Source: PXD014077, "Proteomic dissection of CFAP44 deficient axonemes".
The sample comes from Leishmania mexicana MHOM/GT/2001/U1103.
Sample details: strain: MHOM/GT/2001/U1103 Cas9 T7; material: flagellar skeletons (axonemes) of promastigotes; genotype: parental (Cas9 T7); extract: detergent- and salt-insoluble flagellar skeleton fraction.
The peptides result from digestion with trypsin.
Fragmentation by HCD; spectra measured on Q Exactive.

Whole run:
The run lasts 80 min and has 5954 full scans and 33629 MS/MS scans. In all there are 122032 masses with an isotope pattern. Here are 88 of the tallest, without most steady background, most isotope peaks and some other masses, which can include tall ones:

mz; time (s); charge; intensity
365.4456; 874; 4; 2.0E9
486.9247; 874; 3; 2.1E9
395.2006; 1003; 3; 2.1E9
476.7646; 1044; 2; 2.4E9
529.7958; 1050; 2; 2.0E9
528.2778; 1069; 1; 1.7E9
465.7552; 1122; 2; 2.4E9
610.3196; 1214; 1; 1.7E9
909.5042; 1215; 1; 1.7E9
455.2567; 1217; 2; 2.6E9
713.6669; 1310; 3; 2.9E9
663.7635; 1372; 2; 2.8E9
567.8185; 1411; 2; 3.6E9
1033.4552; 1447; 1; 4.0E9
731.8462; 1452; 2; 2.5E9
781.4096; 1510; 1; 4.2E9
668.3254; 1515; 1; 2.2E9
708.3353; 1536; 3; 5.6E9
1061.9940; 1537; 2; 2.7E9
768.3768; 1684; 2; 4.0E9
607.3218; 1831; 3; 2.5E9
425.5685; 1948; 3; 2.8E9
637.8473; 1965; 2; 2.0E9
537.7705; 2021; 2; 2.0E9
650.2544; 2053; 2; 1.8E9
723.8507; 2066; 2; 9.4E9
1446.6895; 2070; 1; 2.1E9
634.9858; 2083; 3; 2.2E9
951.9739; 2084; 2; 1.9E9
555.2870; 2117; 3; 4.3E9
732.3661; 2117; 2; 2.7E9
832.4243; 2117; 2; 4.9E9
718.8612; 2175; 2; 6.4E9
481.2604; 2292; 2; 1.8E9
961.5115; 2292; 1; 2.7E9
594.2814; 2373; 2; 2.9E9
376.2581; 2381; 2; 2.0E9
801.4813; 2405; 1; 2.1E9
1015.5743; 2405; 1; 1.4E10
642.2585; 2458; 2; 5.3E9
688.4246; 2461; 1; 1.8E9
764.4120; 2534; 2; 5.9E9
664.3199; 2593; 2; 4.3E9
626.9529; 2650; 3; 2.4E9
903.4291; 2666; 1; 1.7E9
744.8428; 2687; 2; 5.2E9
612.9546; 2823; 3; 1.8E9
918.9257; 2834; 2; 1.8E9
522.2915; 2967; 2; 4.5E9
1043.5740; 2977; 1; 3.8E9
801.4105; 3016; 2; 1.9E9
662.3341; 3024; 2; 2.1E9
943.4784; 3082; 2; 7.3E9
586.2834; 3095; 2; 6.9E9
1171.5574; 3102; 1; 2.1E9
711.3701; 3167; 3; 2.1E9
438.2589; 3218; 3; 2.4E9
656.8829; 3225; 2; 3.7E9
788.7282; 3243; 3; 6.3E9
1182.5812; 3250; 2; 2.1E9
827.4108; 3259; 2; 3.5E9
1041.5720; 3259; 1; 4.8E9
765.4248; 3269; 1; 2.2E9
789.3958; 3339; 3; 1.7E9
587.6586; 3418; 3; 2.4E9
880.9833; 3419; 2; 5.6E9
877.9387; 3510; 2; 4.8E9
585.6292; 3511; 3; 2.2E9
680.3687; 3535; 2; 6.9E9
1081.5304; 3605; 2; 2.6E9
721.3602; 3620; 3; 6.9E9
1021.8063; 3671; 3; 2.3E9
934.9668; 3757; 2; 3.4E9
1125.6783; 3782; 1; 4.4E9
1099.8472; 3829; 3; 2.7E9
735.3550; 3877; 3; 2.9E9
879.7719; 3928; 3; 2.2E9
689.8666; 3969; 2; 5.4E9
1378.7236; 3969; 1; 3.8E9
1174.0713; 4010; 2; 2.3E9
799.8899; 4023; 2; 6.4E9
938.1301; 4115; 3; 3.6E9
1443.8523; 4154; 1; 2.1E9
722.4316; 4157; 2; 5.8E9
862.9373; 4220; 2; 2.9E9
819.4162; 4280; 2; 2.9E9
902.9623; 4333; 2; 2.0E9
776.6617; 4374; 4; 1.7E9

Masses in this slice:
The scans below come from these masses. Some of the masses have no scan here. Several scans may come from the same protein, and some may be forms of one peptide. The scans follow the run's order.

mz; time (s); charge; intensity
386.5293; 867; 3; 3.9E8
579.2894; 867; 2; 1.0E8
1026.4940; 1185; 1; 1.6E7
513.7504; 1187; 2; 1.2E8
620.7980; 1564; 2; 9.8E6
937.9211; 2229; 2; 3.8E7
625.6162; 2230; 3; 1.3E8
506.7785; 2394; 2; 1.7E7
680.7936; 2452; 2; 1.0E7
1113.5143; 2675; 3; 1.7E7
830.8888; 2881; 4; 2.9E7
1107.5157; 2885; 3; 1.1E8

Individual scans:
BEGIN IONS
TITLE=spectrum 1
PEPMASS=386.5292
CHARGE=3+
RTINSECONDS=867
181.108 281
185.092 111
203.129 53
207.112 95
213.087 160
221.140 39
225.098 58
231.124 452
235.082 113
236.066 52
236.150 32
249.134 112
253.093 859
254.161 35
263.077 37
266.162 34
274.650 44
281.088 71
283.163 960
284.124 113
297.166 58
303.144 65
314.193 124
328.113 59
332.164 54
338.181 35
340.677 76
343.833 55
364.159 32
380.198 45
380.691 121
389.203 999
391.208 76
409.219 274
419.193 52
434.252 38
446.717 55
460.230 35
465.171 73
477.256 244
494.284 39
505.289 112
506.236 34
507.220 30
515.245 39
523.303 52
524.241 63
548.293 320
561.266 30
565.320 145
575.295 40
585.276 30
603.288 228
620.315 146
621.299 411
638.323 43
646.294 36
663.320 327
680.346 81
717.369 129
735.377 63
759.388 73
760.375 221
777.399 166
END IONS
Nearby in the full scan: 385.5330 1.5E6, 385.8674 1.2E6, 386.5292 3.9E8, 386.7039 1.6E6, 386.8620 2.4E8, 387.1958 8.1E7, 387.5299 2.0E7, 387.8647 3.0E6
Potential peptides:
- KHDPDAYRR (confidence 90%)
Protein: Microtubule-associated protein (LMXM_05_0380, E9AKE4)
Ions assigned: 389.203 (y6++), 283.163 (y4++), 253.093 (int(HD)), 663.320 (y5-NH3), 548.293 (y4-NH3), 477.256 (y3-NH3), 603.288 (int(PDAYR)), 760.375 (y6-NH3), 777.399 (y6), 213.087 (int(DP)), 565.320 (y4), 314.193 (y2-NH3), 380.691 (y6-NH3++), 284.124 (int(PDA)), 249.134 (b2-NH3), 185.092 (int(DP-CO)), 680.346 (y5), 391.208 (int(AYR)), 340.677 (y5++), 465.171 (int(HDPD)), 759.388 (y6-H2O), 328.113 (int(DPD)), 225.098 (int(HD-CO)), 446.717 (y7++), 343.833 (y8+++), 332.164 (y5-NH3++), 380.198 (y6-H2O++), 274.650 (y4-NH3++), 494.284 (y3), 515.245 (y8++), 646.294 (b6-H2O), 460.230 (b4-H2O), 506.236 (y8-H2O++), 266.162 (b2), 364.159 (b3-NH3)

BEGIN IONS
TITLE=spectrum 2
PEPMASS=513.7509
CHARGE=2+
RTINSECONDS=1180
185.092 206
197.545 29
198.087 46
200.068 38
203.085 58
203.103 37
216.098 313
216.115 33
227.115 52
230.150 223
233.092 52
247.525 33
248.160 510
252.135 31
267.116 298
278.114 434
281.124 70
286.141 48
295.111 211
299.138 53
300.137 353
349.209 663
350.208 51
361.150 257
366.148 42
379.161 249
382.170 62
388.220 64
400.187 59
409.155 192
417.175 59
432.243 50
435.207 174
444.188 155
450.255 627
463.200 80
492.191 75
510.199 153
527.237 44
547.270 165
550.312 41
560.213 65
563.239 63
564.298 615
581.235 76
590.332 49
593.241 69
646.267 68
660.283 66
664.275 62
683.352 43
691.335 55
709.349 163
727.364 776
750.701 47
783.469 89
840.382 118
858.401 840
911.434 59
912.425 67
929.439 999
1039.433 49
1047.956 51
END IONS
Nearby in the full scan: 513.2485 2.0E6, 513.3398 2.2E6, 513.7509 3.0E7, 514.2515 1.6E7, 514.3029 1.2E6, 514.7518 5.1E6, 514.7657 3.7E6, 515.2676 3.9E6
Potential peptides:
- PAMYNTTTK (confidence 99%)
Protein: Microtubule-associated protein (LMXM_05_0380, E9AKE4)
Ions assigned: 929.439 (y8), 858.401 (y7), 727.364 (y6), 349.209 (y3), 450.255 (y4), 564.298 (y5), 248.160 (y2), 278.114 (int(YN)), 300.137 (b3), 216.098 (int(NT)), 267.116 (int(MY-CO)), 361.150 (int(YNT-H2O)), 379.161 (int(YNT)), 230.150 (y2-H2O), 295.111 (int(MY)), 185.092 (int(TT-H2O)), 409.155 (int(MYN)), 435.207 (a4), 547.270 (y5-NH3), 709.349 (y6-H2O), 510.199 (int(MYNT)), 463.200 (b4), 660.283 (b6-H2O), 560.213 (b5-NH3), 911.434 (y8-H2O), 203.085 (int(AM)), 432.243 (y4-H2O), 198.087 (int(NT-H2O)), 366.148 (int(AMY)), 203.103 (int(TT))

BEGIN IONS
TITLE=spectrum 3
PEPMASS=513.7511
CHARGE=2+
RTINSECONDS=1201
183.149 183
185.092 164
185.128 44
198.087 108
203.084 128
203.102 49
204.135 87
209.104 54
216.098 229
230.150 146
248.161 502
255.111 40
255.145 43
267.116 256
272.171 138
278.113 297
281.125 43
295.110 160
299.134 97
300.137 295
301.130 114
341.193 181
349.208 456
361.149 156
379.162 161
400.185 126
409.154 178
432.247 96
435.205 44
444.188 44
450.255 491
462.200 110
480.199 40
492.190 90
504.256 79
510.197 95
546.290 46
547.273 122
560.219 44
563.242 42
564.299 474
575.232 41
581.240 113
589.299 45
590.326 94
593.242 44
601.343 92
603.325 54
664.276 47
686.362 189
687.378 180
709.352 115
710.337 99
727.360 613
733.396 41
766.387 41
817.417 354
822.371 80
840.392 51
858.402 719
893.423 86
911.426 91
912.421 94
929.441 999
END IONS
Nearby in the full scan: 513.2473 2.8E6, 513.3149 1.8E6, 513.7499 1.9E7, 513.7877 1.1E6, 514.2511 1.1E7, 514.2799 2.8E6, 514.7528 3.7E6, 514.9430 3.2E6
The same precursor as scan 2 and at about the same time. Recurring here: that scan's b3, y2, y3, y4, y5, y6, y7 and y8.
Potential peptides:
- PAMYNTTTK (confidence 99%)
Protein: Microtubule-associated protein (LMXM_05_0380, E9AKE4)
Ions assigned: 929.441 (y8), 858.402 (y7), 727.360 (y6), 248.161 (y2), 450.255 (y4), 564.299 (y5), 349.208 (y3), 278.113 (int(YN)), 300.137 (b3), 267.116 (int(MY-CO)), 216.098 (int(NT)), 409.154 (int(MYN)), 185.092 (int(TT-H2O)), 379.162 (int(YNT)), 295.110 (int(MY)), 361.149 (int(YNT-H2O)), 230.150 (y2-H2O), 203.084 (int(AM)), 547.273 (y5-NH3), 709.352 (y6-H2O), 198.087 (int(NT-H2O)), 710.337 (y6-NH3), 432.247 (y4-H2O), 912.421 (y8-NH3), 911.426 (y8-H2O), 840.392 (y7-H2O), 203.102 (int(TT)), 546.290 (y5-H2O), 560.219 (b5-NH3)

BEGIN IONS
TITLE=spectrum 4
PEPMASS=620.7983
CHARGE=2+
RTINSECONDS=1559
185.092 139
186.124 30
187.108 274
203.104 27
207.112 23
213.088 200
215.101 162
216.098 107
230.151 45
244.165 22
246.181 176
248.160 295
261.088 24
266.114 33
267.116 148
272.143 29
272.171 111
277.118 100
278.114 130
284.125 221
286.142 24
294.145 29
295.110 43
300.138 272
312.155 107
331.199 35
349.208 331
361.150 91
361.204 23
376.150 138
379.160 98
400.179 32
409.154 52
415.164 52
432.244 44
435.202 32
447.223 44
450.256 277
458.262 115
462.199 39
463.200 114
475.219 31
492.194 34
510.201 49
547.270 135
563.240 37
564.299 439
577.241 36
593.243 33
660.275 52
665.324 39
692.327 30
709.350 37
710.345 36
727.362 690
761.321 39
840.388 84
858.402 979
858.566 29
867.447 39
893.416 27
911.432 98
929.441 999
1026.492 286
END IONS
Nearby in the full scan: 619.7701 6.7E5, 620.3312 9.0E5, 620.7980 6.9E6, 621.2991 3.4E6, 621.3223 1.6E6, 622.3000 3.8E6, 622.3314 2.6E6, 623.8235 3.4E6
Compared with scan 3, the neutral mass is about 214.09 Da heavier. Recurring here: that scan's y2, y3, y4, y5, y6, y7 and y8.
Potential peptides:
- VDPAMYNTTTK (confidence 99%)
Protein: Microtubule-associated protein (LMXM_05_0380, E9AKE4)
Ions assigned: 929.441 (y8), 858.402 (y7), 727.362 (y6), 564.299 (y5), 349.208 (y3), 248.160 (y2), 1026.492 (y9), 450.256 (y4), 187.108 (a2), 300.138 (int(PAM)), 284.125 (int(DPA)), 213.088 (int(DP)), 215.101 (b2), 267.116 (int(MY-CO)), 185.092 (int(DP-CO)), 547.270 (y5-NH3), 278.114 (int(YN)), 463.200 (int(PAMY)), 312.155 (b3), 216.098 (int(NT)), 379.160 (int(YNT)), 911.432 (y8-H2O), 361.150 (int(YNT-H2O)), 840.388 (y7-H2O), 409.154 (int(MYN)), 415.164 (int(DPAM)), 510.201 (int(MYNT)), 230.151 (y2-H2O), 432.244 (y4-H2O), 295.110 (int(MY)), 709.350 (y6-H2O), 577.241 (int(PAMYN)), 331.199 (y3-H2O), 294.145 (b3-H2O), 203.104 (int(TT))

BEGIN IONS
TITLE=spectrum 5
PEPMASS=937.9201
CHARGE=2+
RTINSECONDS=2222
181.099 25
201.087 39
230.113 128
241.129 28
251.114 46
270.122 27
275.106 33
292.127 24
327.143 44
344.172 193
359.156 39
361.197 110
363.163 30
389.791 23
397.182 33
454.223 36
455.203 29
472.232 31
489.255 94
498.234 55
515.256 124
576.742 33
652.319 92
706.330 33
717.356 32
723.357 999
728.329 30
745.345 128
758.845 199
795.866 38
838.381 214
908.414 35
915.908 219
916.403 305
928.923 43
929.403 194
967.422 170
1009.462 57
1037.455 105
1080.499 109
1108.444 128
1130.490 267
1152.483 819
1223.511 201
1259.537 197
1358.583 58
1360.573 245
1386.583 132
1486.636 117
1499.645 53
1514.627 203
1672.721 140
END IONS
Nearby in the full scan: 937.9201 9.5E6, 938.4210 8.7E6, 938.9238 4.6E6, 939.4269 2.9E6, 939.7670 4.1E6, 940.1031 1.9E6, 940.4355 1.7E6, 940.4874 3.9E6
Potential peptides:
- TGAERTEYEDAYQWR (confidence 99%)
Protein: Microtubule-associated protein (LMXM_05_0380, E9AKE4)
Ions assigned: 723.357 (y5), 1152.483 (b10), 1130.490 (y8), 1360.573 (y10), 838.381 (y6), 1514.627 (b13), 1223.511 (b11), 758.845 (y11++), 1259.537 (y9), 929.403 (prec-NH3++), 344.172 (y2-NH3), 967.422 (y7), 1386.583 (b12), 230.113 (b3), 745.345 (b7), 515.256 (b5), 1486.636 (a13), 361.197 (y2), 1037.455 (b9), 489.255 (y3), 652.319 (y4), 1358.583 (a12), 1009.462 (a9), 498.234 (b5-NH3), 1499.645 (y11-NH3), 928.923 (prec-H2O++), 201.087 (int(AE)), 359.156 (b4), 908.414 (b8), 576.742 (b10++), 706.330 (y5-NH3), 717.356 (a7), 472.232 (y3-NH3), 728.329 (b7-NH3), 363.163 (int(AYQ)), 292.127 (int(YQ))

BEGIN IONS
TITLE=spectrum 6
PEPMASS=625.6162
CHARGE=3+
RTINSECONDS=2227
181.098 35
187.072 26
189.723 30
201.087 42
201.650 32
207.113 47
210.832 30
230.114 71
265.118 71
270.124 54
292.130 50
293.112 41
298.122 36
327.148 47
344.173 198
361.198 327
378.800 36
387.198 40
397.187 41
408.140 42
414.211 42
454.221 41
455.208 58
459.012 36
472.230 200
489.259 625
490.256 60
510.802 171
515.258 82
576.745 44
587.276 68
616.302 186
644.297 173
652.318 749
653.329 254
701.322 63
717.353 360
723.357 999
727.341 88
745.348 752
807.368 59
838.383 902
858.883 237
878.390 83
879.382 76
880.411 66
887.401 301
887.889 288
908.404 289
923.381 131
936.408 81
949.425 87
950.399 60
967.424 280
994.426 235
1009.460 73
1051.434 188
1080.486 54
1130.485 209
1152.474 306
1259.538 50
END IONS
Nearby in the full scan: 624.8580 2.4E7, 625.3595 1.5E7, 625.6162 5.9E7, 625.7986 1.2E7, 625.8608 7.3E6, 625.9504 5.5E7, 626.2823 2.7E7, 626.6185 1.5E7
The same neutral mass as scan 5, in a different charge state and at about the same time. The peaks in common include scan 5's y2, y3, y4, y5, y6, y7, y8 and y9.
Potential peptides:
- TGAERTEYEDAYQWR (confidence 99%)
Protein: Microtubule-associated protein (LMXM_05_0380, E9AKE4)
Ions assigned: 723.357 (y5), 838.383 (y6), 745.348 (b7), 652.318 (y4), 489.259 (y3), 717.353 (a7), 361.198 (y2), 1152.474 (b10), 887.401 (y14++), 908.404 (b8), 967.424 (y7), 858.883 (y13++), 1130.485 (y8), 472.230 (y3-NH3), 344.173 (y2-NH3), 616.302 (b6), 727.341 (b7-H2O), 949.425 (y7-H2O), 878.390 (y14-H2O++), 515.258 (b5), 230.114 (b3), 265.118 (int(EY-CO)), 880.411 (a8), 950.399 (y7-NH3), 292.130 (int(YQ)), 1259.538 (y9), 576.745 (b10++), 201.087 (int(AE)), 414.211 (int(GAER)), 408.140 (int(YED)), 293.112 (int(EY)), 387.198 (int(ERT)), 187.072 (int(DA))

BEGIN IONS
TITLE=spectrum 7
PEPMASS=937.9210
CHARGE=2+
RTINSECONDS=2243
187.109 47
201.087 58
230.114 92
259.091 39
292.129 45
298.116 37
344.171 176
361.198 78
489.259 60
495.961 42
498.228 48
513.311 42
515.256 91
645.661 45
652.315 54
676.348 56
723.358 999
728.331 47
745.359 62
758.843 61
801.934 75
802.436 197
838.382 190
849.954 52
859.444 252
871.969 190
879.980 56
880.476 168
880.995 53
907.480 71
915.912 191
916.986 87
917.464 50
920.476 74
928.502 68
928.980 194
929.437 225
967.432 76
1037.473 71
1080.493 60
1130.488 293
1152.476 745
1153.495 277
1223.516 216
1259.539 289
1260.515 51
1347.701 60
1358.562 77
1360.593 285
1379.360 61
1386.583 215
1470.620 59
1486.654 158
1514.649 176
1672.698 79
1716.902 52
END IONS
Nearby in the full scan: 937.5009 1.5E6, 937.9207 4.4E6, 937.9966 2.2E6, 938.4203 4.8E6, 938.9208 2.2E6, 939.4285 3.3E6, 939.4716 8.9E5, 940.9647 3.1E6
The same neutral mass as scan 6, at another charge and at about the same time. The peaks in common include scan 6's y2, y3, y4, y5, y6, y7, y8 and y9.
Potential peptides:
- TGAERTEYEDAYQWR (confidence 99%)
Protein: Microtubule-associated protein (LMXM_05_0380, E9AKE4)
Ions assigned: 723.358 (y5), 1152.476 (b10), 1130.488 (y8), 1259.539 (y9), 1360.593 (y10), 1223.516 (b11), 1386.583 (b12), 838.382 (y6), 344.171 (y2-NH3), 1514.649 (b13), 1486.654 (a13), 230.114 (b3), 515.256 (b5), 361.198 (y2), 967.432 (y7), 1037.473 (b9), 745.359 (b7), 758.843 (y11++), 489.259 (y3), 201.087 (int(AE)), 652.315 (y4), 498.228 (b5-NH3), 728.331 (b7-NH3), 292.129 (int(YQ))

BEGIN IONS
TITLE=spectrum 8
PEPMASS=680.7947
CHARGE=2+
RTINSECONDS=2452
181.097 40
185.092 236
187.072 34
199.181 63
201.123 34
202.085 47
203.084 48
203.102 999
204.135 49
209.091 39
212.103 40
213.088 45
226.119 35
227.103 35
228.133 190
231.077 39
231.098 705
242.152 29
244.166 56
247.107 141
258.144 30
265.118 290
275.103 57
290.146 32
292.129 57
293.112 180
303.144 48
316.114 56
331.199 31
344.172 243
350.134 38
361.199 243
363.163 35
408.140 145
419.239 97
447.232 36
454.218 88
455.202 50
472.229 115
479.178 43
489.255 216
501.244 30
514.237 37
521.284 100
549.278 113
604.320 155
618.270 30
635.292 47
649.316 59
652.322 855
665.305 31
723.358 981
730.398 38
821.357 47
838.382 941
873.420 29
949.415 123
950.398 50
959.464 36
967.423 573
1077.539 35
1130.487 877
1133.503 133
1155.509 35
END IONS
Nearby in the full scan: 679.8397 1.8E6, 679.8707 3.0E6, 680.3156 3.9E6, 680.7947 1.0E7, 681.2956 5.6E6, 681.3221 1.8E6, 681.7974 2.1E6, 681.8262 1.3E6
Against scan 5, this peptide measures about 514.25 Da lighter. Shared peaks include scan 5's y2, y3, y4, y5, y6, y7 and y8. Moved by the same mass: scan 5's b7 to 231.098 (b2 here).
Potential peptides:
- TEYEDAYQWR (confidence 99%)
Protein: Microtubule-associated protein (LMXM_05_0380, E9AKE4)
Ions assigned: 203.102 (a2), 723.358 (y5), 838.382 (y6), 1130.487 (y8), 652.322 (y4), 231.098 (b2), 967.423 (y7), 265.118 (int(EY-CO)), 361.199 (y2), 344.172 (y2-NH3), 489.255 (y3), 293.112 (int(EY)), 408.140 (int(YED)), 949.415 (y7-H2O), 472.229 (y3-NH3), 275.103 (int(EY-H2O)), 292.129 (int(YQ)), 316.114 (int(EDA)), 950.398 (y7-NH3), 635.292 (y4-NH3), 821.357 (y6-NH3), 213.088 (b2-H2O), 479.178 (int(YEDA)), 350.134 (int(DAY)), 363.163 (int(AYQ)), 187.072 (int(DA))

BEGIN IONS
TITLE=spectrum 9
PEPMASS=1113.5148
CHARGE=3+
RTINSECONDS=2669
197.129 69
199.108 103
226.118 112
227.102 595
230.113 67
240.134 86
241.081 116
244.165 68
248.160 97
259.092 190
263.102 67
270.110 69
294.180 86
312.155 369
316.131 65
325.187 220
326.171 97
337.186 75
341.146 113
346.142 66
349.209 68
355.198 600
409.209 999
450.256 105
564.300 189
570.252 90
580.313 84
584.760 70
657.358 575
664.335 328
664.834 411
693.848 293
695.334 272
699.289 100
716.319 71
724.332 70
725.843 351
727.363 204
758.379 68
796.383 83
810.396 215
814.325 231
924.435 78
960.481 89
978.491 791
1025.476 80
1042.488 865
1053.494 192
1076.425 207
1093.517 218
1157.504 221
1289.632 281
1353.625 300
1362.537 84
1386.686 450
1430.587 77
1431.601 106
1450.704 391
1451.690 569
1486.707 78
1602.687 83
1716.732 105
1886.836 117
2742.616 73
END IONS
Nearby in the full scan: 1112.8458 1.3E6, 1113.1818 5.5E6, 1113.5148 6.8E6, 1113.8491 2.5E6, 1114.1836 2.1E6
Potential peptides:
- GLPEKPQDTQEDFDTANPPVDPAM[Oxidation]YNTTTK with an M+2 precursor (confidence 90%)
Protein: Microtubule-associated protein (LMXM_05_0380, E9AKE4)
Ions assigned: 409.209 (int(PPVD)), 1042.488 (y9), 978.491 (y9-CH4SO), 355.198 (int(PEK)), 1386.686 (y13-CH4SO), 1450.704 (y13), 312.155 (int(PVD)), 725.843 (y13++), 1353.625 (y12), 693.848 (y13-CH4SO++), 1289.632 (y12-CH4SO), 695.334 (int(PEKPQD)), 1157.504 (y10), 1093.517 (y10-CH4SO), 810.396 (y7-CH4SO), 727.363 (y6), 564.300 (y5), 1886.836 (b17), 341.146 (int(PQD)), 450.256 (y4), 248.160 (y2), 570.252 (y10-H2O++), 294.180 (int(PPV)), 580.313 (int(PEKPQ)), 1025.476 (y9-NH3), 337.186 (int(PEK-H2O)), 349.209 (y3), 316.131 (int(PAM[Oxidation]))

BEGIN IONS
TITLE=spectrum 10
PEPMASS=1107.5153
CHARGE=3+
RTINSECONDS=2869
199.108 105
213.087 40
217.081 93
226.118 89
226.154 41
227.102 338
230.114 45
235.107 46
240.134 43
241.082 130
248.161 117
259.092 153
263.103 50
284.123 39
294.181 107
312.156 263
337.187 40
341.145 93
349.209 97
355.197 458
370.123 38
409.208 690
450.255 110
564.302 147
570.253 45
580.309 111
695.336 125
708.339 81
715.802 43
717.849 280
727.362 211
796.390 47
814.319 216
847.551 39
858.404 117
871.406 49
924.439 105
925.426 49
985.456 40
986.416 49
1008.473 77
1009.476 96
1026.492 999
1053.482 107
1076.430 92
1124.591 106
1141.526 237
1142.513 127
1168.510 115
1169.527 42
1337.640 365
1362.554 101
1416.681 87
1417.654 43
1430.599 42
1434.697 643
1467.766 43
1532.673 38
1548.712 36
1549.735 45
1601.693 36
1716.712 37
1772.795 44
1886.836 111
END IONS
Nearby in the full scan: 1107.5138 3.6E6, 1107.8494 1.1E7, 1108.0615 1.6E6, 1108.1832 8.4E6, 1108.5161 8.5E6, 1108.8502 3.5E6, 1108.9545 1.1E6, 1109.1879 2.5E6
Relative to scan 4, this peptide measures about 2079.94 Da heavier. The peaks in common include that scan's y2, y3, y4, y5, y6, y7 and y9.
Potential peptides:
- GLPEKPQDTQEDFDTANPPVDPAMYNTTTK (confidence 90%)
Protein: Microtubule-associated protein (LMXM_05_0380, E9AKE4)
Ions assigned: 1026.492 (y9), 409.208 (int(PPVD)), 1434.697 (y13), 355.197 (int(PEK)), 1337.640 (y12), 227.102 (int(PE)), 717.849 (y13++), 312.156 (int(PVD)), 1141.526 (y10), 727.362 (y6), 564.302 (y5), 695.336 (int(PEKPQD)), 858.404 (y7), 248.161 (y2), 1886.836 (b17), 580.309 (int(PEKPQ)), 450.255 (y4), 294.181 (int(PPV)), 199.108 (int(PE-CO)), 349.209 (y3), 1009.476 (y9-H2O isotope), 341.145 (int(PQD)), 217.081 (int(DT)), 226.118 (int(PQ)), 1416.681 (y13-H2O), 1008.473 (y9-H2O), 263.103 (int(DF)), 235.107 (int(DF-CO)), 570.253 (int(PQDTQ)), 230.114 (int(TQ)), 1772.795 (b16), 1417.654 (y13-NH3), 226.154 (int(KP)), 213.087 (int(DP)), 337.187 (int(PEK-H2O)), 284.123 (int(DPA))

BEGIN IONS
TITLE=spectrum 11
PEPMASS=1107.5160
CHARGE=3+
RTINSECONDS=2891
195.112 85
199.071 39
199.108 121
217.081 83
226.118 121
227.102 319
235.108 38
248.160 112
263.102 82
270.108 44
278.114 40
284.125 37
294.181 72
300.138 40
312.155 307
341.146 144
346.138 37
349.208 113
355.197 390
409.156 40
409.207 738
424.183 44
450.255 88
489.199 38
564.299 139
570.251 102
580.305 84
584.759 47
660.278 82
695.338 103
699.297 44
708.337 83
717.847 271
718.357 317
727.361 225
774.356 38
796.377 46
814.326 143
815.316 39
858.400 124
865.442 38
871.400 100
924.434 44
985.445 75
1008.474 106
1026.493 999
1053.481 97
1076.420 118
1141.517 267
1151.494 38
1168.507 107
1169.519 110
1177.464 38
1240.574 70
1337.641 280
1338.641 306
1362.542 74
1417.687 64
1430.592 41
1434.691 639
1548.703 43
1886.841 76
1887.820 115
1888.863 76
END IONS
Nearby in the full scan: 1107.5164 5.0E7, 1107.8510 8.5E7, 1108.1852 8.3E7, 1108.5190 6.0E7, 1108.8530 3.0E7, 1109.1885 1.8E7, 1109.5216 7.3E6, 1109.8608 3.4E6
Same precursor as scan 10 and at about the same time. The peaks in common include scan 10's y5, y6, y7, y9, y10, y12, y13 and y13++.
Potential peptides:
- GLPEKPQDTQEDFDTANPPVDPAMYNTTTK (confidence 90%)
Protein: Microtubule-associated protein (LMXM_05_0380, E9AKE4)
Ions assigned: 1026.493 (y9), 409.207 (int(PPVD)), 1434.691 (y13), 355.197 (int(PEK)), 227.102 (int(PE)), 312.155 (int(PVD)), 1338.641 (y12 isotope), 1337.641 (y12), 717.847 (y13++), 1141.517 (y10), 727.361 (y6), 341.146 (int(PQD)), 564.299 (y5), 858.400 (y7), 199.108 (int(PE-CO)), 226.118 (int(PQ)), 349.208 (y3), 248.160 (y2), 1169.519 (y21-NH3++), 1008.474 (y9-H2O), 695.338 (int(PEKPQD)), 570.251 (int(PQDTQ)), 450.255 (y4), 195.112 (int(PP)), 580.305 (int(PEKPQ)), 217.081 (int(DT)), 263.102 (int(DF)), 1886.841 (b17), 294.181 (int(PPV)), 1240.574 (y11), 699.297 (int(PQDTQE)), 300.138 (int(PAM)), 278.114 (int(YN)), 409.156 (int(MYN)), 199.071 (int(DT-H2O)), 865.442 (b8), 235.108 (int(DF-CO)), 284.125 (int(DPA))

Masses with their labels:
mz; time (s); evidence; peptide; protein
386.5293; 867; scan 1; KHDPDAYRR; Microtubule-associated protein (E9AKE4)
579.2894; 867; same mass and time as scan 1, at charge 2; KHDPDAYRR; Microtubule-associated protein (E9AKE4)
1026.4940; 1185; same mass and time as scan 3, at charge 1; PAMYNTTTK; Microtubule-associated protein (E9AKE4)
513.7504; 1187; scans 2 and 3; PAMYNTTTK; Microtubule-associated protein (E9AKE4)
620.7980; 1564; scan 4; VDPAMYNTTTK; Microtubule-associated protein (E9AKE4)
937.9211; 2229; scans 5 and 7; TGAERTEYEDAYQWR; Microtubule-associated protein (E9AKE4)
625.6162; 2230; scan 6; TGAERTEYEDAYQWR; Microtubule-associated protein (E9AKE4)
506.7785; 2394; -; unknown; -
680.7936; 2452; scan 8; TEYEDAYQWR; Microtubule-associated protein (E9AKE4)
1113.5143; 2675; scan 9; GLPEKPQDTQEDFDTANPPVDPAM[Oxidation]YNTTTK with an M+2 precursor; Microtubule-associated protein (E9AKE4)
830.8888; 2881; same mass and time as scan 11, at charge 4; GLPEKPQDTQEDFDTANPPVDPAMYNTTTK; Microtubule-associated protein (E9AKE4)
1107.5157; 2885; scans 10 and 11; GLPEKPQDTQEDFDTANPPVDPAMYNTTTK; Microtubule-associated protein (E9AKE4)

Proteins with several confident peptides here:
- Scans 1, 2, 3, 4, 5, 6, 7, 8, 9, 10 and 11: 6 peptides of Microtubule-associated protein (LMXM_05_0380, E9AKE4). These scans cover residues 17-61 and 66-74 of its 784 residues.